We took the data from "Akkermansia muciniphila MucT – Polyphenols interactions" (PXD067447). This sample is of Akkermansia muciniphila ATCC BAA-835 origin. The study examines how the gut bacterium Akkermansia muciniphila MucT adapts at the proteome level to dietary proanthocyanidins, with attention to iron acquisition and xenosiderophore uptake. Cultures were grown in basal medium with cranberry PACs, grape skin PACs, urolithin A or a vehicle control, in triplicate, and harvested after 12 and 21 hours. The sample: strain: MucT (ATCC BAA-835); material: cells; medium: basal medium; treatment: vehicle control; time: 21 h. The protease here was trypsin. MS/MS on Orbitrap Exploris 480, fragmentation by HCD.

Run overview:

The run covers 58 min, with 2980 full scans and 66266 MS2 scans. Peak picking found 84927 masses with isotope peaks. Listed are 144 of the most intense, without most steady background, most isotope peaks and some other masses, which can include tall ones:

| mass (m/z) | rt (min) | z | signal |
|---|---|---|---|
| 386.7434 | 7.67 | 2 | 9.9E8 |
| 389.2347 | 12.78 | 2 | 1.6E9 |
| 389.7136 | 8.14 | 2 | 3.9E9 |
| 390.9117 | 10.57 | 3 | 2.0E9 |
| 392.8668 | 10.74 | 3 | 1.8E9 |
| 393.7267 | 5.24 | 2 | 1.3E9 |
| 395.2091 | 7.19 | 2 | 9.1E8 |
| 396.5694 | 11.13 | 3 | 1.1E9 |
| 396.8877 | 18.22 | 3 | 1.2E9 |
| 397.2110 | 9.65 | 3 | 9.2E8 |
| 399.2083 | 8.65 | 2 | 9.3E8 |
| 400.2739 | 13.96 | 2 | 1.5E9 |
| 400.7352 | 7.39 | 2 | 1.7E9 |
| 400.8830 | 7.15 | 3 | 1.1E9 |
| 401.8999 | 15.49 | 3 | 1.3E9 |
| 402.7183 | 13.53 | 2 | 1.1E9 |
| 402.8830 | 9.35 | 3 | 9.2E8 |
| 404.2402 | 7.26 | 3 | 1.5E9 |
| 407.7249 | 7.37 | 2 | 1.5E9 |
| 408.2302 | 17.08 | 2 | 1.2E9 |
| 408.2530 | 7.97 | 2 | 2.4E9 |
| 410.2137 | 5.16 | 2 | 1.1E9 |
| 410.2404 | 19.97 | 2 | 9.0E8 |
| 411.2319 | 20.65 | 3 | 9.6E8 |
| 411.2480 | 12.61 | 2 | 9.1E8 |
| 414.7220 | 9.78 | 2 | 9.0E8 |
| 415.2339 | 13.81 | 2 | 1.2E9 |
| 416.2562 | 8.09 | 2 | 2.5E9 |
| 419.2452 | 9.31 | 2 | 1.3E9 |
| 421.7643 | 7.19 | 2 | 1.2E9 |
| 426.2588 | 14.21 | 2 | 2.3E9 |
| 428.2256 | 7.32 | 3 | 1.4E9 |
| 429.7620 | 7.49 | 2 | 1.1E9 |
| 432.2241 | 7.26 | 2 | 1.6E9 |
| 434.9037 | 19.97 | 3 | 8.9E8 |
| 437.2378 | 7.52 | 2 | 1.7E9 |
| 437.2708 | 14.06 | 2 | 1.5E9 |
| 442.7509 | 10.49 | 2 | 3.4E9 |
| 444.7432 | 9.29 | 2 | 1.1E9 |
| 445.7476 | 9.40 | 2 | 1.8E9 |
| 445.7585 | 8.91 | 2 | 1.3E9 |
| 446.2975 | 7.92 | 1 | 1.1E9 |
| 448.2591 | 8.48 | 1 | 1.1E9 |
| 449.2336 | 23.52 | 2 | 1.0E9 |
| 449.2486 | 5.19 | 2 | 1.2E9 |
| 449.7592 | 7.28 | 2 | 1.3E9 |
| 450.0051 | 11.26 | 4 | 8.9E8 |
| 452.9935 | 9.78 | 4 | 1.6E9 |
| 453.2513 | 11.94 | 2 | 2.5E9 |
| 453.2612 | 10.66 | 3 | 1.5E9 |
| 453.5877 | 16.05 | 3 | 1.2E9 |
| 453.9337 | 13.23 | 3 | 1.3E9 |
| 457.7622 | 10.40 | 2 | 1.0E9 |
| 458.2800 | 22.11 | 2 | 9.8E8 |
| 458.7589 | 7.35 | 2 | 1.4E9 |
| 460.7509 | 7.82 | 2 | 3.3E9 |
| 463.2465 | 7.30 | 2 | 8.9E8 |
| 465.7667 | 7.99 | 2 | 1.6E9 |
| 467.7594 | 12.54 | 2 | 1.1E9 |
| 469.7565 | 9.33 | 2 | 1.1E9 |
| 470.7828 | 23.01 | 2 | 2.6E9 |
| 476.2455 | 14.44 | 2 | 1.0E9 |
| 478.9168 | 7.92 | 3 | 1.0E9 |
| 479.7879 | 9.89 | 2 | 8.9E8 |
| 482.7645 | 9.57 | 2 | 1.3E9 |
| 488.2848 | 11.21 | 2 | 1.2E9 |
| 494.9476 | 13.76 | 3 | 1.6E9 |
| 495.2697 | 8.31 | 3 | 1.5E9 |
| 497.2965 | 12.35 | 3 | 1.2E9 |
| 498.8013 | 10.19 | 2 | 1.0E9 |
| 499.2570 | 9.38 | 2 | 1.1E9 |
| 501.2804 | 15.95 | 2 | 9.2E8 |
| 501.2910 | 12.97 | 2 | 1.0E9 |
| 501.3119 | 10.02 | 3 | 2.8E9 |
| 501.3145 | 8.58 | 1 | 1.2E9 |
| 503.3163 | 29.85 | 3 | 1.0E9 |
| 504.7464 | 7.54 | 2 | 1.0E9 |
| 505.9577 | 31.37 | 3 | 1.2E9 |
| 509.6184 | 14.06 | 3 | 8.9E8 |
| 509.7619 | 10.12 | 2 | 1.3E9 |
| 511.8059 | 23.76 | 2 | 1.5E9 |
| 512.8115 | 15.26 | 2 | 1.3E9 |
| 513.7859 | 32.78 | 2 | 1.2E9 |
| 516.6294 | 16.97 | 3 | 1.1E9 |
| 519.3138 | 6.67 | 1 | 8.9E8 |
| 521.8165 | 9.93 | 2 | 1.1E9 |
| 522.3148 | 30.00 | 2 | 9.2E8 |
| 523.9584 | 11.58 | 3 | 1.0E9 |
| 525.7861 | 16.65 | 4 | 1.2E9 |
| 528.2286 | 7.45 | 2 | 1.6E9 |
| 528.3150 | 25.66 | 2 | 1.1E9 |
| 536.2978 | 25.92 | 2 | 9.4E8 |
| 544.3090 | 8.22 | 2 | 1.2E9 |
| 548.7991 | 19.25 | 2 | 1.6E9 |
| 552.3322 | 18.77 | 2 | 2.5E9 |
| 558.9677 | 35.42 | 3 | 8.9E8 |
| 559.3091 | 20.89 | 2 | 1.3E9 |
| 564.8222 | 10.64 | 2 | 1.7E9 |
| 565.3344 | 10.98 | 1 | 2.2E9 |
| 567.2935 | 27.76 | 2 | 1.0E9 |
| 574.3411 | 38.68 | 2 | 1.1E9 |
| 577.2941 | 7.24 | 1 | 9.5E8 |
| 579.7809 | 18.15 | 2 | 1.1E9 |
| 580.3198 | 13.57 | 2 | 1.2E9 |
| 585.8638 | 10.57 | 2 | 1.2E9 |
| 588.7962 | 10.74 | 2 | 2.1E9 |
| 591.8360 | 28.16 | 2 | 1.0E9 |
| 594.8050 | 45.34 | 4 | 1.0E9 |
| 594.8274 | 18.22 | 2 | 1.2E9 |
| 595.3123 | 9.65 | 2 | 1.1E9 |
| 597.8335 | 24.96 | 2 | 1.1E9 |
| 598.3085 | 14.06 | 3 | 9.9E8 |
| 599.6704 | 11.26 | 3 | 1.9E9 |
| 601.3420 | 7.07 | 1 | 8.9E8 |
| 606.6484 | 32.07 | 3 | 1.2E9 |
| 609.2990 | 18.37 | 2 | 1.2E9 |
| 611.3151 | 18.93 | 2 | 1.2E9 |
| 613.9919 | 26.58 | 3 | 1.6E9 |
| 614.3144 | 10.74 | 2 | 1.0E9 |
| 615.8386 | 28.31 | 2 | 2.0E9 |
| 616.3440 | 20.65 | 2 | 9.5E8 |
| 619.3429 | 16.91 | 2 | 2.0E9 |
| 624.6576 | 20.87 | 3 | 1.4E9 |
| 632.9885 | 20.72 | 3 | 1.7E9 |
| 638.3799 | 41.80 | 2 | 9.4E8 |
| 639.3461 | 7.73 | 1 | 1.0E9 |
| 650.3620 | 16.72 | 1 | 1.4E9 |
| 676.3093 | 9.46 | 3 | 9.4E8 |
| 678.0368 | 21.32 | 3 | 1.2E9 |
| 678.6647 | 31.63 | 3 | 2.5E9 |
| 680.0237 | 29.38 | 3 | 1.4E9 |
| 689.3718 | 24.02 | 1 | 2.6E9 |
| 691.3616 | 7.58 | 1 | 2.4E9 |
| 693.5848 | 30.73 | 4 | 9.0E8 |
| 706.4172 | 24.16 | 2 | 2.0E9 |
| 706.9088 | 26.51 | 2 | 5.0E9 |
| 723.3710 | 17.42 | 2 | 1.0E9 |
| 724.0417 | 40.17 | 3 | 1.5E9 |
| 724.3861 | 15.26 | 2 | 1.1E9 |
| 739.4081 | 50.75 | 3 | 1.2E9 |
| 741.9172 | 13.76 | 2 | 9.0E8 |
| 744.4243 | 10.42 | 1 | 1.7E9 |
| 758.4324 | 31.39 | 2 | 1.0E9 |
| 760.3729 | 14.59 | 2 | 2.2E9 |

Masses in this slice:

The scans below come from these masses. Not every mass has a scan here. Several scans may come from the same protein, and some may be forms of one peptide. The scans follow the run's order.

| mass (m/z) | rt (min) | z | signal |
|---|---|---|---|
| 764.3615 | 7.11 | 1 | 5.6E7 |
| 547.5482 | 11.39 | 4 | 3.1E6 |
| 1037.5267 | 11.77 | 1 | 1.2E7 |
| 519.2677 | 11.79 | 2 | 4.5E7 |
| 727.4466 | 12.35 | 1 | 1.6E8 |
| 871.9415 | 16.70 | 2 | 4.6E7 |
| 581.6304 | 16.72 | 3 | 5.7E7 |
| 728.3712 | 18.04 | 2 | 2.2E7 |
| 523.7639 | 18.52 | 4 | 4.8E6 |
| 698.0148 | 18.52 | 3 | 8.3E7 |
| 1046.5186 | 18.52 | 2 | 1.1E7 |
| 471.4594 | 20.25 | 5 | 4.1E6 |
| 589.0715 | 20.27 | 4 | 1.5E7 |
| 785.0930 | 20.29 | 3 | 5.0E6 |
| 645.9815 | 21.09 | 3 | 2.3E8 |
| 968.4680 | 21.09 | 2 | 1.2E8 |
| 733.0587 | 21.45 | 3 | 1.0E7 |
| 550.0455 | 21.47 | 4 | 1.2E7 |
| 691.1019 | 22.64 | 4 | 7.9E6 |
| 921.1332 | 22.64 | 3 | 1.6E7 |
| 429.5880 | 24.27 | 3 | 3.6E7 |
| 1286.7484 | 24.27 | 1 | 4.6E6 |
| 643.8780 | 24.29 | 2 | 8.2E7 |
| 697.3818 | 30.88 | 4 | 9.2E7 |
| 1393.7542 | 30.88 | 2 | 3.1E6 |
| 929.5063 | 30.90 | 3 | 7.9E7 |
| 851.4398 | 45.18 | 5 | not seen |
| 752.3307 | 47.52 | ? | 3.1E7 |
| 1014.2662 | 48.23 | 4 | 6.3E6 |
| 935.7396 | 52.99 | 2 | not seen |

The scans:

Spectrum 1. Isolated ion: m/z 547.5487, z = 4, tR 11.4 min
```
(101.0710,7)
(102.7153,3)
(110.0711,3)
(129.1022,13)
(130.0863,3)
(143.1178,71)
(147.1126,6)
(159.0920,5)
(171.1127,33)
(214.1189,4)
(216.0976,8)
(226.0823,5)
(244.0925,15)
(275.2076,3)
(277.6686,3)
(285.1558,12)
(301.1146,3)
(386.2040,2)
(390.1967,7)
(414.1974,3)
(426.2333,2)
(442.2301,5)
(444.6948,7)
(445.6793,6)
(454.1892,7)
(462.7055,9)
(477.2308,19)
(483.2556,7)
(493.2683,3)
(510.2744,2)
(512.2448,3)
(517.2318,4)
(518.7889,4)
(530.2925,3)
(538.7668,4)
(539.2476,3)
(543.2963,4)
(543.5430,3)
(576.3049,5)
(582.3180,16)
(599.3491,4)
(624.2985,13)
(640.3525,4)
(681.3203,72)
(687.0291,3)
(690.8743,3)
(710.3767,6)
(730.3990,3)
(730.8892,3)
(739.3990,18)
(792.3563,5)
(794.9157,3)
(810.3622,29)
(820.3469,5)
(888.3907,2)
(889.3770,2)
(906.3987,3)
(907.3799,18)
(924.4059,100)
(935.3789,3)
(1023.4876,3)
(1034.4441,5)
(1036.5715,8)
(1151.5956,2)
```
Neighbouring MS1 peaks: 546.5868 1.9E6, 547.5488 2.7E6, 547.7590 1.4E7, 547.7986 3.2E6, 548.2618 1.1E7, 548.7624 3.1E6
Sequence: KPAEGVQPTKDPNGWGLHKK (confident, 99%)
Source protein: Peptidase M60 domain-containing protein (Amuc_0627, B2UPI7)
Peak annotations: imm. Q at 101.0710, imm. H at 110.0711, y1-H2O at 129.1022, y1-NH3 at 130.0863, y1 at 147.1126, imm. W at 159.0920, y2 at 275.2076, b4 at 426.2333, b5 at 483.2556, y13^3+ at 493.2683, b10-NH3^2+ at 510.2744, b10^2+ at 518.7889, prec-NH3^4+ at 543.2963, prec-NH3^4+ iso1 at 543.5430, b11^2+ at 576.3049, b6 at 582.3180, y11^2+ at 640.3525, y19^3+ at 687.0291, y12^2+ at 690.8743, b7 at 710.3767, y13-H2O^2+ at 730.3990, y13-NH3^2+ at 730.8892, y13^2+ at 739.3990, y14-NH3^2+ at 794.9157, b10 at 1036.5715, b11 at 1151.5956
Likely co-fragmented peptide: AVNEGFSGGEK (2+, m/z 547.76): b2 at 171.1127, b3 at 285.1558, y4 at 390.1967, b4 at 414.1974, y5 at 477.2308, y6 at 624.2985, y7 at 681.3203, y8 at 810.3622, y9 at 924.4059

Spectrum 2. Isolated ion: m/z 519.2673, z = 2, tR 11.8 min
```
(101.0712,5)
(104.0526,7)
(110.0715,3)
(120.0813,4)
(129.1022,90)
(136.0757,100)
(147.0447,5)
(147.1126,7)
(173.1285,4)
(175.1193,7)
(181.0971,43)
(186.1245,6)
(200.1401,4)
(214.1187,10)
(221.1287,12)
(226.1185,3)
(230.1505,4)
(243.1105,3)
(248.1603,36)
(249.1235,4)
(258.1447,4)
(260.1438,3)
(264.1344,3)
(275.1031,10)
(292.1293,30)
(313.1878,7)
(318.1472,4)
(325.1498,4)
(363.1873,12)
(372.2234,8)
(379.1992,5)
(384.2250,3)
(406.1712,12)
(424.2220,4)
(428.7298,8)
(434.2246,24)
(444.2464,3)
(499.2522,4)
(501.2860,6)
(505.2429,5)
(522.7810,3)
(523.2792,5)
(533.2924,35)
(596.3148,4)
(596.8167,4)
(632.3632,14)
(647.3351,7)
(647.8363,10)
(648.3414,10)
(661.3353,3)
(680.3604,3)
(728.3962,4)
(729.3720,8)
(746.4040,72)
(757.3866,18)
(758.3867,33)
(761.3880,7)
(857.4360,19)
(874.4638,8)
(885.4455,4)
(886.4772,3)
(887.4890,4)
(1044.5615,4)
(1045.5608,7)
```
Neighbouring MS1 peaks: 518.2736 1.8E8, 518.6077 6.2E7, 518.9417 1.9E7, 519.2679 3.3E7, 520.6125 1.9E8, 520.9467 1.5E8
Sequence: YQNVVADTK (confident, 99%)
Source protein: Flotillin-like protein FloA (floA, B2UQ16)
Peak annotations: imm. Q at 101.0712, y1-H2O at 129.1022, imm. Y at 136.0757, y1 at 147.1126, internal NV-CO at 186.1245, internal NV at 214.1187, y2-H2O at 230.1505, internal QN at 243.1105, y2 at 248.1603, y5-H2O^2+ at 258.1447, a2 at 264.1344, b2-NH3 at 275.1031, b2 at 292.1293, internal NVV at 313.1878, y3 at 363.1873, internal NVVA at 384.2250, b3 at 406.1712, y8-H2O^2+ at 428.7298, y4 at 434.2246, b4 at 505.2429, y5 at 533.2924, y6 at 632.3632, y7-H2O at 728.3962, y7-NH3 at 729.3720, y7 at 746.4040, y8-NH3 at 857.4360, y8 at 874.4638

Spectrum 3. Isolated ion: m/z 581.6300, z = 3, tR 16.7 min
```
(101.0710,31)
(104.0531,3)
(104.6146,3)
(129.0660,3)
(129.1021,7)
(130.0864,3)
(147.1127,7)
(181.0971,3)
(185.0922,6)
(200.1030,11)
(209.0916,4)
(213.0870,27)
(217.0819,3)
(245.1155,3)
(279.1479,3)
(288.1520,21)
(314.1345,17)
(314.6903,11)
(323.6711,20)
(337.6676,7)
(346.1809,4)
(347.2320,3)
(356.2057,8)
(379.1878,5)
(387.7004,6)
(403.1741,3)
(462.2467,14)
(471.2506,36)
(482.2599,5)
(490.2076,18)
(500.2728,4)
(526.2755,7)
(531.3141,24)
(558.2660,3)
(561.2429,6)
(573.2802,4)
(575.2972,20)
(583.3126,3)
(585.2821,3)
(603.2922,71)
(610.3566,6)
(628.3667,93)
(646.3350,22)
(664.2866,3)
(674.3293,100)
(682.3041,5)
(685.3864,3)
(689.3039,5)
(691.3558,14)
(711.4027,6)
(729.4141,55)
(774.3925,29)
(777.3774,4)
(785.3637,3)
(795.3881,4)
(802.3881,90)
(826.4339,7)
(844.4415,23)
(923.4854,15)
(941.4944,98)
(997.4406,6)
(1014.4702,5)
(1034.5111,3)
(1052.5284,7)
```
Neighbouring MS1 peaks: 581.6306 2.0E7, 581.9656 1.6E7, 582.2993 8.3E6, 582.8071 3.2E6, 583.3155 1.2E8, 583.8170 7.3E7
Sequence: MRDSIAQPDTPPSSIK (confident, 99%)
Source protein: Flotillin-like protein FloA (floA, B2UQ16)
Peak annotations: imm. Q at 101.0710, imm. M at 104.0531, y1-H2O at 129.1021, y1-NH3 at 130.0864, y1 at 147.1127, internal PS at 185.0922, internal AQ at 200.1030, internal PD at 213.0870, internal DT at 217.0819, b2 at 288.1520, internal PDT at 314.1345, y6^2+ at 314.6903, b6^2+ at 337.6676, y3 at 347.2320, y7-H2O^2+ at 356.2057, b3 at 403.1741, y9-H2O^2+ at 462.2467, y9^2+ at 471.2506, internal PPSSI at 482.2599, b4 at 490.2076, y10-H2O^2+ at 526.2755, y5 at 531.3141, b10^2+ at 558.2660, a5 at 575.2972, b5-H2O at 585.2821, b5 at 603.2922, y6-H2O at 610.3566, y6 at 628.3667, a6 at 646.3350, b6 at 674.3293, y7-H2O at 711.4027, y7 at 729.4141, a7 at 774.3925, b7-NH3 at 785.3637, b7 at 802.3881, y8-H2O at 826.4339, y8 at 844.4415, y9-H2O at 923.4854, y9 at 941.4944, b9-NH3 at 997.4406, b9 at 1014.4702, y10-NH3 at 1052.5284

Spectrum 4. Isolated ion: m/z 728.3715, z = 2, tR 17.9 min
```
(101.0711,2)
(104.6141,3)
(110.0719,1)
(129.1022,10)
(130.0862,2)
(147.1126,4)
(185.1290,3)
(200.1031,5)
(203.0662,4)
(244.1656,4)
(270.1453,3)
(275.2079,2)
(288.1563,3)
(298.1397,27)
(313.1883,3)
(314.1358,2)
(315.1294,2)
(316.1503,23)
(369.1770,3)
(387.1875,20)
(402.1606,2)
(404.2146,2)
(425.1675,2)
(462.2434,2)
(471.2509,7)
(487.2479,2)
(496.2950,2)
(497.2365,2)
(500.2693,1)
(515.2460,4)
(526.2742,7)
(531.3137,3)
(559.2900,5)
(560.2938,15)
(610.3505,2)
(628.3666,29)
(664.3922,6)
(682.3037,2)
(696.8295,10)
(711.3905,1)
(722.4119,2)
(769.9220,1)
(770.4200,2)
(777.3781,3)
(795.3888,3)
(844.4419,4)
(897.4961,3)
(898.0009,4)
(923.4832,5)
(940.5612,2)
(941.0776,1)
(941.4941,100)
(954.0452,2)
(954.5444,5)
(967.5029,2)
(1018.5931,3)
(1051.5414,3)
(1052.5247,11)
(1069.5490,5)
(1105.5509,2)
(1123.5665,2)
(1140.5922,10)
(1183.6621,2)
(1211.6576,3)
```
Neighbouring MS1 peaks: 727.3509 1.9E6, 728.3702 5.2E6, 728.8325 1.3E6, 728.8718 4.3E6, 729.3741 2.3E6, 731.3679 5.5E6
Relative to scan 3, this peptide measures about 287.14 Da lighter. Shared peaks include scan 3's y1, y5, y6, y8, y9 and y9^2+. Moved by the same mass: scan 3's b4 to 203.0662 (b2 here), b5 to 316.1503 (b3 here), b6 to 387.1875 (b4 here), b7 to 515.2460 (b5 here).
Sequence: DSIAQPDTPPSSIK (confident, 99%)
Source protein: Flotillin-like protein FloA (floA, B2UQ16)
Peak annotations: imm. Q at 101.0711, y1-H2O at 129.1022, y1-NH3 at 130.0862, y1 at 147.1126, internal IA at 185.1290, internal AQ at 200.1031, b2 at 203.0662, a3 at 288.1563, b3-H2O at 298.1397, internal IAQ at 313.1883, internal PDT at 314.1358, b3 at 316.1503, b4-H2O at 369.1770, b4 at 387.1875, y9-H2O^2+ at 462.2434, y9^2+ at 471.2509, a5 at 487.2479, b5-H2O at 497.2365, b5 at 515.2460, y10-H2O^2+ at 526.2742, y5 at 531.3137, y6-H2O at 610.3505, y6 at 628.3666, y8 at 844.4419, y9-H2O at 923.4832, y9 at 941.4941, y10-H2O at 1051.5414, y10-NH3 at 1052.5247, y10 at 1069.5490, y11-NH3 at 1123.5665, y11 at 1140.5922

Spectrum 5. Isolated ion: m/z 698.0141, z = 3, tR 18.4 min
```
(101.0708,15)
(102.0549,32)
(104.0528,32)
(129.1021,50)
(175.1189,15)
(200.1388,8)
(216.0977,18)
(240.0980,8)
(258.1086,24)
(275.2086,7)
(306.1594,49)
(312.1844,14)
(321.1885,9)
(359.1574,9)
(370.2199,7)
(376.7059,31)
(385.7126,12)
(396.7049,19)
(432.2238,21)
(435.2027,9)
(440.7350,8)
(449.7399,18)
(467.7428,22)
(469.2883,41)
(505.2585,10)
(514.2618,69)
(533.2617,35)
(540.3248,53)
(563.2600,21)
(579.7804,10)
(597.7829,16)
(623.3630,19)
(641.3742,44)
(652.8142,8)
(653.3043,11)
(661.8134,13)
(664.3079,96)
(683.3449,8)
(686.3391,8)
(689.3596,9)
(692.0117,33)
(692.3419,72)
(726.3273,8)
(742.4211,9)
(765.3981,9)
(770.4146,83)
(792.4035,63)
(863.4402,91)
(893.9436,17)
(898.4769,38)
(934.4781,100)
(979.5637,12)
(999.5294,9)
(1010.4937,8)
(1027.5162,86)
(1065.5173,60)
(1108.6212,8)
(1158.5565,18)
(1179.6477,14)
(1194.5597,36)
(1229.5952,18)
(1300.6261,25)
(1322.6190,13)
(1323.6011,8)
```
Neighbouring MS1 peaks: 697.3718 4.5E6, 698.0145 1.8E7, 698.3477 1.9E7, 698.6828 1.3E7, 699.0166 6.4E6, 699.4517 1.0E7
Sequence: RAAAVATEQEMAAKTQEMR (confident, 99%)
Source protein: Flotillin-like protein FloA (floA, B2UQ16)
Peak annotations: imm. Q at 101.0708, imm. E at 102.0549, imm. M at 104.0528, y1 at 175.1189, internal AK at 200.1388, internal EQ-H2O at 240.0980, internal EQ at 258.1086, y2 at 306.1594, b7-H2O^2+ at 312.1844, b7^2+ at 321.1885, internal TEQ at 359.1574, b4 at 370.2199, b8-H2O^2+ at 376.7059, b8^2+ at 385.7126, y6^2+ at 396.7049, y7^2+ at 432.2238, y3 at 435.2027, b9-H2O^2+ at 440.7350, b9^2+ at 449.7399, y8^2+ at 467.7428, b5 at 469.2883, b10-H2O^2+ at 505.2585, b10^2+ at 514.2618, y9^2+ at 533.2617, b6 at 540.3248, y4 at 563.2600, b11^2+ at 579.7804, y10^2+ at 597.7829, b7-H2O at 623.3630, b7 at 641.3742, y11-H2O^2+ at 652.8142, y11-NH3^2+ at 653.3043, y11^2+ at 661.8134, y5 at 664.3079, prec-H2O^3+ at 692.0117, prec-NH3^3+ at 692.3419, y12^2+ at 726.3273, a8 at 742.4211, b8 at 770.4146, y6 at 792.4035, y7 at 863.4402, b17^2+ at 893.9436, b9 at 898.4769, y8 at 934.4781, b10-NH3 at 1010.4937, b10 at 1027.5162, y9 at 1065.5173, b11 at 1158.5565, y10 at 1194.5597, b12 at 1229.5952, b13 at 1300.6261, y11 at 1322.6190

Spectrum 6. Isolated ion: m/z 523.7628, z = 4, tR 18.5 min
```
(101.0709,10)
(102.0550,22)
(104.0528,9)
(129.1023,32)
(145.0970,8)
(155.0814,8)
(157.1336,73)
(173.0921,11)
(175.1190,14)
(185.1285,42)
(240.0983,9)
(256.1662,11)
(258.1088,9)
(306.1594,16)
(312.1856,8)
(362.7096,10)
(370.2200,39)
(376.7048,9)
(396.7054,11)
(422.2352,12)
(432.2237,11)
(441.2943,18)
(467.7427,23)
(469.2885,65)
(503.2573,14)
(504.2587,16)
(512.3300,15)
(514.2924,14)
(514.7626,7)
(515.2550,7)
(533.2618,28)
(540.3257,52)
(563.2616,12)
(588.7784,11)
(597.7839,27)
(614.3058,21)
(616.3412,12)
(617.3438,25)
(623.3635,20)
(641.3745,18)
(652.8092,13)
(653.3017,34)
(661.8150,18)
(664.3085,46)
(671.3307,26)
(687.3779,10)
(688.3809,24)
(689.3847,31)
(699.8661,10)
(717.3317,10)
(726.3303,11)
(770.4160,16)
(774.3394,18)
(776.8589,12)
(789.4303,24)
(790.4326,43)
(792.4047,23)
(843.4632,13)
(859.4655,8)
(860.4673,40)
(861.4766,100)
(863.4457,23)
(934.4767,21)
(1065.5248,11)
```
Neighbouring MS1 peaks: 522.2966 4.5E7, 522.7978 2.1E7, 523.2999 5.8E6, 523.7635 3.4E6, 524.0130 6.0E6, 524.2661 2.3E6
Same neutral mass as scan 5, at another charge and at about the same time. The peaks in common include that scan's y7^2+, y8, y8^2+, y9, y9^2+, y10^2+, y11^2+ and y12^2+.
Sequence: RAAAVATEQEMAAKTQEMR (confident, 99%)
Source protein: Flotillin-like protein FloA (floA, B2UQ16)
Peak annotations: imm. Q at 101.0709, imm. E at 102.0550, imm. M at 104.0528, internal AT-CO at 145.0970, internal AT-H2O at 155.0814, internal AT at 173.0921, y1 at 175.1190, internal EQ-H2O at 240.0983, internal EQ at 258.1088, y2 at 306.1594, b7-H2O^2+ at 312.1856, b4 at 370.2200, b8-H2O^2+ at 376.7048, y6^2+ at 396.7054, y7^2+ at 432.2237, a5 at 441.2943, y8^2+ at 467.7427, b5 at 469.2885, a6 at 512.3300, y9^2+ at 533.2618, b6 at 540.3257, y4 at 563.2616, y10-H2O^2+ at 588.7784, y10^2+ at 597.7839, b7-H2O at 623.3635, b7 at 641.3745, y11-H2O^2+ at 652.8092, y11-NH3^2+ at 653.3017, y11^2+ at 661.8150, y5 at 664.3085, y12-H2O^2+ at 717.3317, y12^2+ at 726.3303, b8 at 770.4160, y13^2+ at 776.8589, y6 at 792.4047, y7 at 863.4457, y8 at 934.4767, y9 at 1065.5248
Likely co-fragmented peptide: AIATAIEQAR (2+, m/z 522.30): b2 at 185.1285, b3 at 256.1662, y4 at 503.2573, y5 at 616.3412, y6 at 687.3779, y8 at 859.4655

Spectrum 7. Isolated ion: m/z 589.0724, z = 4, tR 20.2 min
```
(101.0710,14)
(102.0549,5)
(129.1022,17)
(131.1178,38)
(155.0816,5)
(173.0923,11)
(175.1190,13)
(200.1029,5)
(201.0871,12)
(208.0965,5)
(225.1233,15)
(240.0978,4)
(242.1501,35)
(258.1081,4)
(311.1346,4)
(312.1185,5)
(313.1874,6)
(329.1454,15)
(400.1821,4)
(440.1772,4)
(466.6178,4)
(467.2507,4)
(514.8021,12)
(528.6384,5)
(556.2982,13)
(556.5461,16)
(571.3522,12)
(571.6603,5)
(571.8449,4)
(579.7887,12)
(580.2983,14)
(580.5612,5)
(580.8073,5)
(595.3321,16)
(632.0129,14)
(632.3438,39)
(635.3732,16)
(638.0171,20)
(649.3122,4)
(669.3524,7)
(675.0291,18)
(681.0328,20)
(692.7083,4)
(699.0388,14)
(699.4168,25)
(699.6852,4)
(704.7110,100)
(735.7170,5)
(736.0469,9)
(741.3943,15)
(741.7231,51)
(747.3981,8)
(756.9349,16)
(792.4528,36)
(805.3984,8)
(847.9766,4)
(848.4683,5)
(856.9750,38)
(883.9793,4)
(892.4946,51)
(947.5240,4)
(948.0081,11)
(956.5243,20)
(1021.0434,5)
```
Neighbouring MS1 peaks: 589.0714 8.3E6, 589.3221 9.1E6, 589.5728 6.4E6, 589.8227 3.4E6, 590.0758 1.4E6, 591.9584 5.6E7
Sequence: LQAEQAEADKQIAQAKAEVRR (confident, 99%)
Source protein: Flotillin-like protein FloA (floA, B2UQ16)
Peak annotations: imm. Q at 101.0710, imm. E at 102.0549, internal AE-CO at 173.0923, y1 at 175.1190, internal QA at 200.1029, internal AE at 201.0871, b2-NH3 at 225.1233, internal EQ-H2O at 240.0978, b2 at 242.1501, internal EQ at 258.1081, internal QAE-H2O at 311.1346, b3 at 313.1874, internal QAE at 329.1454, internal AEQA at 400.1821, y12^3+ at 466.6178, y9^2+ at 514.8021, y14^3+ at 528.6384, y16^3+ at 595.3321, y11^2+ at 635.3732, y17^3+ at 638.0171, y18^3+ at 681.0328, y12^2+ at 699.4168, y19^3+ at 704.7110, y20^3+ at 747.3981, y13^2+ at 756.9349, y14^2+ at 792.4528, y15-H2O^2+ at 847.9766, y15-NH3^2+ at 848.4683, y15^2+ at 856.9750, y16-NH3^2+ at 883.9793, y16^2+ at 892.4946, y17-H2O^2+ at 947.5240, y17-NH3^2+ at 948.0081, y17^2+ at 956.5243, y18^2+ at 1021.0434

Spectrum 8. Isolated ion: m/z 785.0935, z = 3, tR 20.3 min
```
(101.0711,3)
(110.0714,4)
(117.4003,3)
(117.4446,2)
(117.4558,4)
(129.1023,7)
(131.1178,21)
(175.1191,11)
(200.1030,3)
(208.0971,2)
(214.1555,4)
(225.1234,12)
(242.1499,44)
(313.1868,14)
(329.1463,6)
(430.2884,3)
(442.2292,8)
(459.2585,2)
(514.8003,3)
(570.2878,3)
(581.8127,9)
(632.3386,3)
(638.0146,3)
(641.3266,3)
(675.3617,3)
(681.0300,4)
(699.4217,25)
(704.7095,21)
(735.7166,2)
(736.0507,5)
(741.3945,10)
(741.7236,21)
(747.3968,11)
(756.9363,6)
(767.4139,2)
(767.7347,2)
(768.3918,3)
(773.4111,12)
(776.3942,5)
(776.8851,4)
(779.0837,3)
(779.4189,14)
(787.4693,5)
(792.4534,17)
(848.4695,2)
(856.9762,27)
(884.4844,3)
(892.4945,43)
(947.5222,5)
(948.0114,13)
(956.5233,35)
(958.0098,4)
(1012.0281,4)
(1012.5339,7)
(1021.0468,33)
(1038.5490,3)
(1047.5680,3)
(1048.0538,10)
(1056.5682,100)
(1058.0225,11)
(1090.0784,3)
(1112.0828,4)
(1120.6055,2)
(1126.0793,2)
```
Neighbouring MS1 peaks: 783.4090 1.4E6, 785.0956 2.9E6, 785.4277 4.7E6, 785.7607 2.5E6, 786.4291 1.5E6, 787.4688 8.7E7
Same neutral mass as scan 7, at another charge and at about the same time. The peaks in common include that scan's y14^2+, y15^2+, y16^2+, y17^2+, y18^2+, y18^3+, y19^3+ and y20^3+.
Sequence: LQAEQAEADKQIAQAKAEVRR (confident, 99%)
Source protein: Flotillin-like protein FloA (floA, B2UQ16)
Peak annotations: imm. Q at 101.0711, y1 at 175.1191, internal QA at 200.1030, a2 at 214.1555, b2-NH3 at 225.1234, b2 at 242.1499, b3 at 313.1868, internal QAE at 329.1463, y3 at 430.2884, b4 at 442.2292, y9^2+ at 514.8003, b5 at 570.2878, b6 at 641.3266, y18^3+ at 681.0300, y12^2+ at 699.4217, y19^3+ at 704.7095, y20^3+ at 747.3968, y13^2+ at 756.9363, prec-H2O^3+ at 779.0837, prec-NH3^3+ at 779.4189, y14^2+ at 792.4534, y15-NH3^2+ at 848.4695, y15^2+ at 856.9762, y16^2+ at 892.4945, y17-H2O^2+ at 947.5222, y17-NH3^2+ at 948.0114, y17^2+ at 956.5233, b19^2+ at 1012.0281, y18-NH3^2+ at 1012.5339, y18^2+ at 1021.0468, y19-H2O^2+ at 1047.5680, y19-NH3^2+ at 1048.0538, y19^2+ at 1056.5682, b20^2+ at 1090.0784, y20-NH3^2+ at 1112.0828

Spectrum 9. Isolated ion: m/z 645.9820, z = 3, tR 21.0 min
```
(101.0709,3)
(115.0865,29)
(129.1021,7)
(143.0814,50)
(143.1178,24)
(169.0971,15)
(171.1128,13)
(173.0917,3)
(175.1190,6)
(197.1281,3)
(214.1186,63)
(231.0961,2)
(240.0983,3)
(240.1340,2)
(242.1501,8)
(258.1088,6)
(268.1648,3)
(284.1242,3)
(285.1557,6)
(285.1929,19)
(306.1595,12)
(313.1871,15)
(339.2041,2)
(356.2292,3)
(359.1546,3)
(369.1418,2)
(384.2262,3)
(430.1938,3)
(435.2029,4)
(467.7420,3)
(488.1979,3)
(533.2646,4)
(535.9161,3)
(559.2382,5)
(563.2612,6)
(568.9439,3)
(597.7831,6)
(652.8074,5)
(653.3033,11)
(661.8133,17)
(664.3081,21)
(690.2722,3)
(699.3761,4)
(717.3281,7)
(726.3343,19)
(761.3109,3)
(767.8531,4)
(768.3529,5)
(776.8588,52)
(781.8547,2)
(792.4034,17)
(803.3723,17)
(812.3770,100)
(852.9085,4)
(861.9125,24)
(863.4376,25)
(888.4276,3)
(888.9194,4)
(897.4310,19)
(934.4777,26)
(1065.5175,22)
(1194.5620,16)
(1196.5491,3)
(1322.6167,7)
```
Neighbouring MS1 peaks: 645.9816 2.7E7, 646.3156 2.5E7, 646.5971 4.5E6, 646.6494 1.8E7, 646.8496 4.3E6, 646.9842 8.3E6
Compared with scan 5, the neutral mass is about 156.10 Da lighter. The peaks in common include scan 5's y8^2+, y9, y9^2+, y10, y10^2+, y11, y11^2+ and y12^2+. Moved by the same mass: scan 5's b4 to 214.1186 (b3 here), b5 to 313.1871 (b4 here), b6 to 384.2262 (b5 here).
Sequence: AAAVATEQEMAAKTQEMR (confident, 99%)
Source protein: Flotillin-like protein FloA (floA, B2UQ16)
Peak annotations: imm. Q at 101.0709, a2 at 115.0865, b2 at 143.0814, internal AV-CO at 143.1178, internal AV at 171.1128, internal AT at 173.0917, y1 at 175.1190, b3 at 214.1186, internal TE at 231.0961, internal EQ-H2O at 240.0983, internal AAV at 242.1501, internal EQ at 258.1088, a4 at 285.1929, y2 at 306.1595, b4 at 313.1871, a5 at 356.2292, internal TEQ at 359.1546, b5 at 384.2262, internal ATEQ at 430.1938, y3 at 435.2029, y8^2+ at 467.7420, internal TEQE at 488.1979, y9^2+ at 533.2646, y4 at 563.2612, y10^2+ at 597.7831, y11-H2O^2+ at 652.8074, y11-NH3^2+ at 653.3033, y11^2+ at 661.8133, y5 at 664.3081, y12-H2O^2+ at 717.3281, y12^2+ at 726.3343, y13-H2O^2+ at 767.8531, y13-H2O^2+ iso1 at 768.3529, y13^2+ at 776.8588, y6 at 792.4034, y14-H2O^2+ at 803.3723, y14^2+ at 812.3770, y15-H2O^2+ at 852.9085, y15^2+ at 861.9125, y7 at 863.4376, y16-H2O^2+ at 888.4276, y16-NH3^2+ at 888.9194, y16^2+ at 897.4310, y8 at 934.4777, y9 at 1065.5175, y10 at 1194.5620, y11 at 1322.6167

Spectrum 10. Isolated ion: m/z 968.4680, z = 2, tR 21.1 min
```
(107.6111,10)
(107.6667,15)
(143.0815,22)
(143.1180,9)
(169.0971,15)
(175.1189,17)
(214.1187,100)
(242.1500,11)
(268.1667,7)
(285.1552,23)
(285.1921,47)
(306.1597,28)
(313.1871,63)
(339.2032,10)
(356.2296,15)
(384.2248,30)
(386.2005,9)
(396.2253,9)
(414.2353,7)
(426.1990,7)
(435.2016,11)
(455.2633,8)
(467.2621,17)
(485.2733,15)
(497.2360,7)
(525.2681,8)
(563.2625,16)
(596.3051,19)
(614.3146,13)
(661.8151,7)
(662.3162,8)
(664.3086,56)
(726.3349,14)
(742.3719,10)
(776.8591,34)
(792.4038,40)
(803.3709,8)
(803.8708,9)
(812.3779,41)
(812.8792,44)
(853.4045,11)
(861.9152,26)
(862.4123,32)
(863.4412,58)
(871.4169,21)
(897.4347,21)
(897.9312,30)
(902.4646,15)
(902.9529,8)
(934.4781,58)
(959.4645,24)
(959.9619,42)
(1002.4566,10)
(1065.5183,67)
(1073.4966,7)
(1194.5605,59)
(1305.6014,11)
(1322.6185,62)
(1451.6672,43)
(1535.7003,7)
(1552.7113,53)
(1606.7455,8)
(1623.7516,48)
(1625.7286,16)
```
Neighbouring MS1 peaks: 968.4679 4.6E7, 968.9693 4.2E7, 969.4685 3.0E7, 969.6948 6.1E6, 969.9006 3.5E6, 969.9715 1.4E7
The same neutral mass as scan 9, in a different charge state and at about the same time. The peaks in common include that scan's y10, y11, y11^2+, y12^2+, y13^2+, y14^2+, y15^2+ and y16^2+.
Sequence: AAAVATEQEMAAKTQEMR (confident, 99%)
Source protein: Flotillin-like protein FloA (floA, B2UQ16)
Peak annotations: b2 at 143.0815, y1 at 175.1189, b3 at 214.1187, internal AAV at 242.1500, a4 at 285.1921, y2 at 306.1597, b4 at 313.1871, a5 at 356.2296, b5 at 384.2248, y3 at 435.2016, b6-H2O at 467.2621, b6 at 485.2733, y4 at 563.2625, b7-H2O at 596.3051, b7 at 614.3146, y11^2+ at 661.8151, y11^2+ iso1 at 662.3162, y5 at 664.3086, y12^2+ at 726.3349, b8 at 742.3719, y13^2+ at 776.8591, y6 at 792.4038, y14-H2O^2+ at 803.3709, y14-NH3^2+ at 803.8708, y14^2+ at 812.3779, y14^2+ iso1 at 812.8792, b9-H2O at 853.4045, y15^2+ at 861.9152, y15^2+ iso1 at 862.4123, y7 at 863.4412, b9 at 871.4169, y16^2+ at 897.4347, y16^2+ iso1 at 897.9312, y8 at 934.4781, prec-H2O^2+ at 959.4645, prec-NH3^2+ at 959.9619, b10 at 1002.4566, y9 at 1065.5183, b11 at 1073.4966, y10 at 1194.5605, y11-NH3 at 1305.6014, y11 at 1322.6185, y12 at 1451.6672, y13 at 1552.7113, y14 at 1623.7516

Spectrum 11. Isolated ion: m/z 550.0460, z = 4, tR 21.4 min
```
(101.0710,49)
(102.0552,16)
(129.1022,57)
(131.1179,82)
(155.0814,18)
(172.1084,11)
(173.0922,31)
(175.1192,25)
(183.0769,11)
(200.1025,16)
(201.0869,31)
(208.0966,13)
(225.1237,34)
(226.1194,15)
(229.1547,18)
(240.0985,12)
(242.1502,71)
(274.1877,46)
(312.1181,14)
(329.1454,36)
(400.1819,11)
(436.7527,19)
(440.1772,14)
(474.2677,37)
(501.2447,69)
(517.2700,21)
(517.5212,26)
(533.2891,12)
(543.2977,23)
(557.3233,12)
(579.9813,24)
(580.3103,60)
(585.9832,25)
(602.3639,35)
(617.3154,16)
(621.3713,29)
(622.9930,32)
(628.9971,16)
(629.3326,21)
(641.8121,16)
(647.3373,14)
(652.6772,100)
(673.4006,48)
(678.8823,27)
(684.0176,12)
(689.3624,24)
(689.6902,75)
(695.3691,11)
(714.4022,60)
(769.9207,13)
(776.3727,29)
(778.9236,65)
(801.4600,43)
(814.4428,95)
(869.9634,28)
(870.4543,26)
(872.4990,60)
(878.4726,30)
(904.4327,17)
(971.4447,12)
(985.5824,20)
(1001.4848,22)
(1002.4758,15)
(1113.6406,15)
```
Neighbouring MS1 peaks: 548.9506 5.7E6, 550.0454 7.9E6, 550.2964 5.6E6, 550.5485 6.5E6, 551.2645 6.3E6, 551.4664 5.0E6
Compared with scan 8, the neutral mass is about 156.10 Da lighter. Recurring here: that scan's b2 and y1. Shifted by that mass, divided by the ion's charge: scan 8's y3 to 274.1877 (y2 here), y9^2+ to 436.7527 (y8^2+ here), y12^2+ to 621.3713 (y11^2+ here), y13^2+ to 678.8823 (y12^2+ here), y14^2+ to 714.4022 (y13^2+ here).
Sequence: LQAEQAEADKQIAQAKAEVR (confident, 99%)
Source protein: Flotillin-like protein FloA (floA, B2UQ16)
Peak annotations: imm. Q at 101.0710, imm. E at 102.0552, internal QA-CO at 172.1084, internal AE-CO at 173.0922, y1 at 175.1192, internal AE-H2O at 183.0769, internal QA at 200.1025, internal AE at 201.0869, b2-NH3 at 225.1237, b2 at 242.1502, y2 at 274.1877, internal QAE at 329.1454, internal AEQA at 400.1819, y8^2+ at 436.7527, y4 at 474.2677, y15^3+ at 543.2977, y10^2+ at 557.3233, y16^3+ at 585.9832, y5 at 602.3639, y11^2+ at 621.3713, y17^3+ at 628.9971, y17^3+ iso1 at 629.3326, y18^3+ at 652.6772, y6 at 673.4006, y12^2+ at 678.8823, y19^3+ at 695.3691, y13^2+ at 714.4022, y14-H2O^2+ at 769.9207, y14^2+ at 778.9236, y7 at 801.4600, y15^2+ at 814.4428, y16-NH3^2+ at 869.9634, y8 at 872.4990, y16^2+ at 878.4726, y9 at 985.5824, y10 at 1113.6406

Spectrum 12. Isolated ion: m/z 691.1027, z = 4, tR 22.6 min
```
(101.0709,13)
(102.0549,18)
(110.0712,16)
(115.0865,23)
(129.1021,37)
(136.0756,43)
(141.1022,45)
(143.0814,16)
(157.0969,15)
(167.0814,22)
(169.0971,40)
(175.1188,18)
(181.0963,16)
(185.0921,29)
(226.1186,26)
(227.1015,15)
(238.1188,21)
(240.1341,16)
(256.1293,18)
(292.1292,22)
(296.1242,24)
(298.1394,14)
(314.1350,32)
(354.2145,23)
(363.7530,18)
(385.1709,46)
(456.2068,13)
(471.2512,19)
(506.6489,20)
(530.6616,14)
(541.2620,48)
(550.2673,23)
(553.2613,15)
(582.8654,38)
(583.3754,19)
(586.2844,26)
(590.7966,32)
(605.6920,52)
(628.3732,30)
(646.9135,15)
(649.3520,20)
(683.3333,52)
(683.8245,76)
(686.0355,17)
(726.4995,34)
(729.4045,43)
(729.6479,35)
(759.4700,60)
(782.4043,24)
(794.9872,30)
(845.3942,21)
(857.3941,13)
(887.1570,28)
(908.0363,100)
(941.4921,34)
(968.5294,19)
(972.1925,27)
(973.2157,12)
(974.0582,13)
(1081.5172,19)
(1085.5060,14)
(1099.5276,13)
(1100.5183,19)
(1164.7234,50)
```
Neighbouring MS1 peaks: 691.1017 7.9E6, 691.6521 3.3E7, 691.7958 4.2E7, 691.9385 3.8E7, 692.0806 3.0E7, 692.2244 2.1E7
Relative to scan 3, this peptide measures about 1018.51 Da heavier. Recurring here: that scan's y6, y7, y9 and y9^2+.
Sequence: YQNVVADTKMRDSIAQPDTPPSSIK (tentative, 60%) / anything else (tentative, 40%)
Source protein: Flotillin-like protein FloA (floA, B2UQ16), if the peptide is right
Peak annotations: imm. Q at 101.0709, y1-H2O at 129.1021, imm. Y at 136.0756, b2 at 292.1292, y9^2+ at 471.2512, b14^3+ at 541.2620, y6 at 628.3732, y7 at 729.4045, y9 at 941.4921

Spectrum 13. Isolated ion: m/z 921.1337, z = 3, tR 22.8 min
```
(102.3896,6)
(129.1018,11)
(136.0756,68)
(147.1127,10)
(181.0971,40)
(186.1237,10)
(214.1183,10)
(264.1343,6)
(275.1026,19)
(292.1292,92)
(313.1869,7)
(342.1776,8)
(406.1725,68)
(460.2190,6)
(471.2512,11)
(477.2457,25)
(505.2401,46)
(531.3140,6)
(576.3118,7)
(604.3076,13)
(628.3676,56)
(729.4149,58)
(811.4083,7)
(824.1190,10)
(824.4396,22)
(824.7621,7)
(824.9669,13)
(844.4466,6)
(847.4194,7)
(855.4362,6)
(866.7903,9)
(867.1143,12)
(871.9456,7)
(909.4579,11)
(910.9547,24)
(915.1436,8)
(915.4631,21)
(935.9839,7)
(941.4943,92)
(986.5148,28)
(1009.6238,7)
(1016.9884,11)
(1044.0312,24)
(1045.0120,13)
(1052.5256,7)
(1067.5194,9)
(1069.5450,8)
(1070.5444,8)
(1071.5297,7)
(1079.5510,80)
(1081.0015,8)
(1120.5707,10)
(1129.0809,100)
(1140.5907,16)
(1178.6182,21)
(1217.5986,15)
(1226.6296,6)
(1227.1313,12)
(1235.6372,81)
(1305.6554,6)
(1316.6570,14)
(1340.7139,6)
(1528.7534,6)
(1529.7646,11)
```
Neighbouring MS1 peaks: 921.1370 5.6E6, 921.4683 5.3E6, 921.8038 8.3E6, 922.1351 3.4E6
Compared with scan 3, the neutral mass is about 1018.51 Da heavier. Shared peaks include scan 3's y1, y5, y6, y7, y8, y9 and y9^2+. Moved by the same mass, divided by the ion's charge: that scan's b10^2+ to 1067.5194 (b19^2+ here).
Sequence: YQNVVADTKMRDSIAQPDTPPSSIK (confident, 99%)
Source protein: Flotillin-like protein FloA (floA, B2UQ16)
Peak annotations: y1-H2O at 129.1018, imm. Y at 136.0756, y1 at 147.1127, internal NV-CO at 186.1237, internal NV at 214.1183, a2 at 264.1343, b2-NH3 at 275.1026, b2 at 292.1292, internal NVV at 313.1869, internal QNV at 342.1776, b3 at 406.1725, y9^2+ at 471.2512, a4 at 477.2457, b4 at 505.2401, y5 at 531.3140, a5 at 576.3118, b5 at 604.3076, y6 at 628.3676, y7 at 729.4149, b14^2+ at 811.4083, y8 at 844.4466, y16^2+ at 871.9456, b16^2+ at 910.9547, prec-H2O^3+ at 915.1436, prec-NH3^3+ at 915.4631, y17^2+ at 935.9839, y9 at 941.4943, y18^2+ at 986.5148, b18^2+ at 1016.9884, y19^2+ at 1044.0312, y10-NH3 at 1052.5256, b19^2+ at 1067.5194, y10 at 1069.5450, y20-H2O^2+ at 1070.5444, y20^2+ at 1079.5510, y21-NH3^2+ at 1120.5707, y21^2+ at 1129.0809, y11 at 1140.5907, y22^2+ at 1178.6182, y23-H2O^2+ at 1226.6296, y23-NH3^2+ at 1227.1313, y23^2+ at 1235.6372, y13 at 1340.7139

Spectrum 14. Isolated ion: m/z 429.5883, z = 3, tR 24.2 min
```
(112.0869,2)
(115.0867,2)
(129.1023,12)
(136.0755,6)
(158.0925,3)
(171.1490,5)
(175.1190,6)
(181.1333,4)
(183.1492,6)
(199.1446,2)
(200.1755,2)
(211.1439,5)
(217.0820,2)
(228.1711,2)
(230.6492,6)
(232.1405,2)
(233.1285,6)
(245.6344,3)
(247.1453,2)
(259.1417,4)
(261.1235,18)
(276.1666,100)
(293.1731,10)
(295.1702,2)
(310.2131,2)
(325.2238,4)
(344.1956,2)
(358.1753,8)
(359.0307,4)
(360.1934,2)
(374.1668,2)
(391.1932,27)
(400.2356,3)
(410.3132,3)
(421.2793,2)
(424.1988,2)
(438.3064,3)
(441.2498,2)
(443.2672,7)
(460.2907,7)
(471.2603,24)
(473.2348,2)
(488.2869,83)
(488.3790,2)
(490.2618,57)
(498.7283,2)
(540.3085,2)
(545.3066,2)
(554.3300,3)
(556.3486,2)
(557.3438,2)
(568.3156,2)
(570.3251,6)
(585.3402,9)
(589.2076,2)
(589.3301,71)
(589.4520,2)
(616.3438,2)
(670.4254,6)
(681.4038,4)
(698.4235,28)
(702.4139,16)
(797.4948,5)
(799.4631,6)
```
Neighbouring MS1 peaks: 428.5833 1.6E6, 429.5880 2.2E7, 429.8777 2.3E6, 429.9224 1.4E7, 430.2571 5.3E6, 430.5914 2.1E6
Sequence: KVPYPLVVDTR (confident, 99%)
Source protein: Flotillin-like protein FloA (floA, B2UQ16)
Peak annotations: imm. R-NH3 at 112.0869, imm. Y at 136.0755, y1-NH3 at 158.0925, internal VV-CO at 171.1490, y1 at 175.1190, internal VV at 199.1446, a2 at 200.1755, b2-NH3 at 211.1439, internal DT at 217.0820, b2 at 228.1711, internal PY-CO at 233.1285, y4^2+ at 245.6344, y2-NH3 at 259.1417, internal PY at 261.1235, y2 at 276.1666, b5^2+ at 293.1731, y5^2+ at 295.1702, internal PLV at 310.2131, b3 at 325.2238, internal PYP at 358.1753, internal VPY at 360.1934, y3-NH3 at 374.1668, y3 at 391.1932, y7^2+ at 400.2356, a4 at 460.2907, b4-NH3 at 471.2603, y4-NH3 at 473.2348, b4 at 488.2869, y4 at 490.2618, a5 at 557.3438, b5-NH3 at 568.3156, internal PYPLV at 570.3251, b5 at 585.3402, y5 at 589.3301, a6 at 670.4254, b6-NH3 at 681.4038, b6 at 698.4235, y6 at 702.4139, b7 at 797.4948, y7 at 799.4631

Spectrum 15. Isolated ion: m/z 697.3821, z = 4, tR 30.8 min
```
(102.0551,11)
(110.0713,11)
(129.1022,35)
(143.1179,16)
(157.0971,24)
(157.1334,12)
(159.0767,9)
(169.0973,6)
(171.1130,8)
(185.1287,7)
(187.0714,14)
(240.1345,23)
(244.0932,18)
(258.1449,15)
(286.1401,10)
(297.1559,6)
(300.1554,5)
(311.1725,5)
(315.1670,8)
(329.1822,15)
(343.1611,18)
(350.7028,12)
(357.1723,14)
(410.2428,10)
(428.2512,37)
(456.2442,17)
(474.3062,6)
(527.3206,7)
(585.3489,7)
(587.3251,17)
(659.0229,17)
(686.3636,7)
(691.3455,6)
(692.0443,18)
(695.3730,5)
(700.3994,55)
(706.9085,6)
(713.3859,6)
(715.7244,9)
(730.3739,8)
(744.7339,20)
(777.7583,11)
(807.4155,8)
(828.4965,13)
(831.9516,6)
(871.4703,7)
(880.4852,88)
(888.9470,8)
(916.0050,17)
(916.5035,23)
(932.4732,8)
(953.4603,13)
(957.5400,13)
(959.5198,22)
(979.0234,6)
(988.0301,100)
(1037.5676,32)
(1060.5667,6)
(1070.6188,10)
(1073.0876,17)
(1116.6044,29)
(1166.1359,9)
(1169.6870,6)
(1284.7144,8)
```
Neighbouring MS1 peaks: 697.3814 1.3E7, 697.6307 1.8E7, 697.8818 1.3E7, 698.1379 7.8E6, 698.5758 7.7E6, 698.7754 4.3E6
Sequence: VGEGIVSAVGSAPSYKDVLEKPEVISR (confident, 99%)
Source protein: Flotillin-like protein FloA (floA, B2UQ16)
Peak annotations: imm. E at 102.0551, a2 at 129.1022, internal GI-CO at 143.1179, b2 at 157.0971, internal SA at 159.0767, internal AP at 169.0973, internal GI at 171.1130, internal GE at 187.0714, internal GEG at 244.0932, a3 at 258.1449, b3 at 286.1401, internal EGI at 300.1554, a4 at 315.1670, b4 at 343.1611, y6^2+ at 350.7028, a5 at 428.2512, b5 at 456.2442, y4 at 474.3062, y10^2+ at 585.3489, y15^3+ at 587.3251, y18^3+ at 659.0229, y19^3+ at 692.0443, b8-H2O at 695.3730, y6 at 700.3994, y12^2+ at 706.9085, b8 at 713.3859, y20^3+ at 715.7244, y21^3+ at 744.7339, y22^3+ at 777.7583, y7 at 828.4965, y14^2+ at 831.9516, b26^3+ at 871.4703, y15^2+ at 880.4852, y16^2+ at 916.0050, y16^2+ iso1 at 916.5035, y8 at 957.5400, y17^2+ at 959.5198, y18-H2O^2+ at 979.0234, y18^2+ at 988.0301, y19^2+ at 1037.5676, y9 at 1070.6188, y20^2+ at 1073.0876, y21^2+ at 1116.6044, y22^2+ at 1166.1359, y10 at 1169.6870, y11 at 1284.7144

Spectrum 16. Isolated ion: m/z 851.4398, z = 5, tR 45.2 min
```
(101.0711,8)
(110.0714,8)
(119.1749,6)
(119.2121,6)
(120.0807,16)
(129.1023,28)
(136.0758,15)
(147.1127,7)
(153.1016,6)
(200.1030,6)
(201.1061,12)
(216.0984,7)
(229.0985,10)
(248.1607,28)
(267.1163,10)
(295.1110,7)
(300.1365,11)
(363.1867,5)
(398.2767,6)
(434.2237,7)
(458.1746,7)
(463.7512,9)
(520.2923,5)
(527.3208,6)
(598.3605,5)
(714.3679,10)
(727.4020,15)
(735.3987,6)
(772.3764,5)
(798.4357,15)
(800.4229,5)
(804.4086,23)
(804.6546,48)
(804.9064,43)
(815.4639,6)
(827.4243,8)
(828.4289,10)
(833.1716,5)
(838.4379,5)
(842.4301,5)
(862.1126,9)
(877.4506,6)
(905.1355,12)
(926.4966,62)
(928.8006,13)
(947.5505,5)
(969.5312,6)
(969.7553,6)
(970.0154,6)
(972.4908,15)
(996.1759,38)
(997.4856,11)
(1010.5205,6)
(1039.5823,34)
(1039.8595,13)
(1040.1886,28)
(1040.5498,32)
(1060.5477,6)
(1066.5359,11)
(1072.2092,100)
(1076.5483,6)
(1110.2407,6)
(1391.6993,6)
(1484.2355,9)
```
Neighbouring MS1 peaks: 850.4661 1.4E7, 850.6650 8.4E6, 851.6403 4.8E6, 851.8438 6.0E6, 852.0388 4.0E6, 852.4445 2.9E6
Compared with scan 2, this peptide measures about 3215.64 Da heavier. The peaks in common include that scan's y1, y2, y3 and y4.
Sequence: AKVVEAEAQIPMAMAEAFRNGNLGVLDYARYQNVVADTK (confident, 99%)
Source protein: Flotillin-like protein FloA (floA, B2UQ16)
Peak annotations: imm. Q at 101.0711, imm. F at 120.0807, y1-H2O at 129.1023, imm. Y at 136.0758, y1 at 147.1127, internal AQ at 200.1030, y2 at 248.1607, internal PMA at 300.1365, y3 at 363.1867, b4 at 398.2767, y4 at 434.2237, b9^2+ at 463.7512, b10^2+ at 520.2923, b5 at 527.3208, b6 at 598.3605, y12^2+ at 714.3679, b7 at 727.4020, b8 at 798.4357, y14^2+ at 828.4289, y22^3+ at 838.4379, y23^3+ at 862.1126, y24^3+ at 905.1355, b9 at 926.4966, y25^3+ at 928.8006, y26^3+ at 972.4908, y27^3+ at 996.1759, b10 at 1039.5823, y28^3+ at 1039.8595, y28^3+ iso1 at 1040.1886, y29^3+ at 1072.2092

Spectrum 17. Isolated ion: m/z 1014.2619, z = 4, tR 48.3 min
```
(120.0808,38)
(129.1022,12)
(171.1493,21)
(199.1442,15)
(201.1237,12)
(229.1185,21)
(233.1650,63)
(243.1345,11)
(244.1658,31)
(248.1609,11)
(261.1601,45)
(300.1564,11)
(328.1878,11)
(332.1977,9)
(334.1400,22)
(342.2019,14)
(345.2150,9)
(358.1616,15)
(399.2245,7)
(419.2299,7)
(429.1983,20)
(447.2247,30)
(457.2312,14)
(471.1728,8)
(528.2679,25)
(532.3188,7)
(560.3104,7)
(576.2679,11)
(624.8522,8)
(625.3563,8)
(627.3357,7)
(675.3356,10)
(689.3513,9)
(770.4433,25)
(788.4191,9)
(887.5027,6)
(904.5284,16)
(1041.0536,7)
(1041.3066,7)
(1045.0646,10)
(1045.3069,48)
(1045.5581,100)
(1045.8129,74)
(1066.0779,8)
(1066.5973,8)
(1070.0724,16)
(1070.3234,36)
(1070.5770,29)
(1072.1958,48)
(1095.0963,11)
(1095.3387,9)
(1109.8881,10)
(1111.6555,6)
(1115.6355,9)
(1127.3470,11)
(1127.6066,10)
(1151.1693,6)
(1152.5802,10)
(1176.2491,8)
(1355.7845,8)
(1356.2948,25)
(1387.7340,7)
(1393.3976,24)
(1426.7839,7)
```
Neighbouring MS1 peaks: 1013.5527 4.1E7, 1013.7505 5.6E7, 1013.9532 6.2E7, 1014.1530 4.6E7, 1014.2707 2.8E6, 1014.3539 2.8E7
Against scan 16, the neutral mass is about 199.14 Da lighter. Recurring here: scan 16's y2 and y29^3+. Moved by the same mass: that scan's b6 to 399.2245 (b4 here), b7 to 528.2679 (b5 here).
Sequence: VVEAEAQIPMAMAEAFRNGNLGVLDYARYQNVVADTK (tentative, 60%) / anything else (tentative, 40%)
Source protein: Flotillin-like protein FloA (floA, B2UQ16), if the peptide is right
Peak annotations: imm. F at 120.0808, y1-H2O at 129.1022, a2 at 171.1493, b2 at 199.1442, y2 at 248.1609, b3 at 328.1878, b4 at 399.2245, b5 at 528.2679, y29^3+ at 1072.1958, y30^3+ at 1109.8881, y31^3+ at 1152.5802, y32^3+ at 1176.2491

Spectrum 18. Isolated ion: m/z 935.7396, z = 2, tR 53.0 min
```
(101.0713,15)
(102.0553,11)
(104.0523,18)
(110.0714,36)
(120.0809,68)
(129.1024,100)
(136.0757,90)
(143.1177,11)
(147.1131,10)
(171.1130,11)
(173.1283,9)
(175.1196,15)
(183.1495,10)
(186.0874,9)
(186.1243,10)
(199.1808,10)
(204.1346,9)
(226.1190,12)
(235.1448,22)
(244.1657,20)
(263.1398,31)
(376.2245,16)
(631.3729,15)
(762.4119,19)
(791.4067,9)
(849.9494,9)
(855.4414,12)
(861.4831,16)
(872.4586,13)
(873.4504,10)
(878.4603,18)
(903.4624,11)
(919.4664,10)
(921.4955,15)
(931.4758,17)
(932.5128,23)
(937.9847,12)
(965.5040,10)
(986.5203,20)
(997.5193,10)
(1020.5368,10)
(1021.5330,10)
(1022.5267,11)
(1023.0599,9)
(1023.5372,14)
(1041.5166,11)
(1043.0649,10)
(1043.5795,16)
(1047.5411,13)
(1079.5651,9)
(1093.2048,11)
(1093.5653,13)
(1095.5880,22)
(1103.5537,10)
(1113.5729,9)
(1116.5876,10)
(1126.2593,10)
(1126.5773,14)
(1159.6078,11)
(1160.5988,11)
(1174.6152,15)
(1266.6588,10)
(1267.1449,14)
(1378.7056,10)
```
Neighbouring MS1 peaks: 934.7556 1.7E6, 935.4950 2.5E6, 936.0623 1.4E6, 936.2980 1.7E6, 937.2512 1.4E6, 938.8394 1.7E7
Sequence: no reliable match

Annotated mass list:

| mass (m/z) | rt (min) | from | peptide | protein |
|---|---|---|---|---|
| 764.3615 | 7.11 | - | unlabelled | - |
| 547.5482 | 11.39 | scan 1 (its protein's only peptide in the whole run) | KPAEGVQPTKDPNGWGLHKK | Peptidase M60 domain-containing protein (B2UPI7) (rests on one peptide) |
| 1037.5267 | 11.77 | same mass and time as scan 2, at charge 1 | YQNVVADTK | floA |
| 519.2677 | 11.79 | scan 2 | YQNVVADTK | floA |
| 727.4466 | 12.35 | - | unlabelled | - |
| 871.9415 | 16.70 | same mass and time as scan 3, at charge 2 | MRDSIAQPDTPPSSIK | floA |
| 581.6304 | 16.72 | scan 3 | MRDSIAQPDTPPSSIK | floA |
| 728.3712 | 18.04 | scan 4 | DSIAQPDTPPSSIK | floA |
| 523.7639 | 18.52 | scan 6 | RAAAVATEQEMAAKTQEMR | floA |
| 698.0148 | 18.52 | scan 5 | RAAAVATEQEMAAKTQEMR | floA |
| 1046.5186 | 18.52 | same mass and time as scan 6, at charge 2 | RAAAVATEQEMAAKTQEMR | floA |
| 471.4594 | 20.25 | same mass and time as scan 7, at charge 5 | LQAEQAEADKQIAQAKAEVRR | floA |
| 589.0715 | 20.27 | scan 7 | LQAEQAEADKQIAQAKAEVRR | floA |
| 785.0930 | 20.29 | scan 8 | LQAEQAEADKQIAQAKAEVRR | floA |
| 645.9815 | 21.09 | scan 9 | AAAVATEQEMAAKTQEMR | floA |
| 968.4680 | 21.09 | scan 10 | AAAVATEQEMAAKTQEMR | floA |
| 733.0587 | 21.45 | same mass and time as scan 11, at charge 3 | LQAEQAEADKQIAQAKAEVR | floA |
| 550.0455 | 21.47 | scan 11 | LQAEQAEADKQIAQAKAEVR | floA |
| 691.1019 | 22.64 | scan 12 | YQNVVADTKMRDSIAQPDTPPSSIK (uncertain) | floA, if the peptide is right |
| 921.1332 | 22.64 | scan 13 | YQNVVADTKMRDSIAQPDTPPSSIK | floA |
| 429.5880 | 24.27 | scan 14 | KVPYPLVVDTR | floA |
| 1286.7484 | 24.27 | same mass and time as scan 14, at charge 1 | KVPYPLVVDTR | floA |
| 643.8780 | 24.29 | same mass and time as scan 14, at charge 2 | KVPYPLVVDTR | floA |
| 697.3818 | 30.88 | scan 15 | VGEGIVSAVGSAPSYKDVLEKPEVISR | floA |
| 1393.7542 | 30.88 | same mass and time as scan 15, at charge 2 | VGEGIVSAVGSAPSYKDVLEKPEVISR | floA |
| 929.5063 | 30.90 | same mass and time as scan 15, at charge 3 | VGEGIVSAVGSAPSYKDVLEKPEVISR | floA |
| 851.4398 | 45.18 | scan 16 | AKVVEAEAQIPMAMAEAFRNGNLGVLDYARYQNVVADTK | floA |
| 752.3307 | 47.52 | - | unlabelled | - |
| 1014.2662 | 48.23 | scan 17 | VVEAEAQIPMAMAEAFRNGNLGVLDYARYQNVVADTK (uncertain) | floA, if the peptide is right |
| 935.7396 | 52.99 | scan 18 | unlabelled | - |

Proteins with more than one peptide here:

- Scans 2, 3, 4, 5, 6, 7, 8, 9, 10, 11, 13, 14, 15 and 16: 11 peptides of Flotillin-like protein FloA (floA, B2UQ16). These scans cover residues 63-73, 197-223 and 256-349 of its 349 residues. Scans 12 and 17 may belong here too.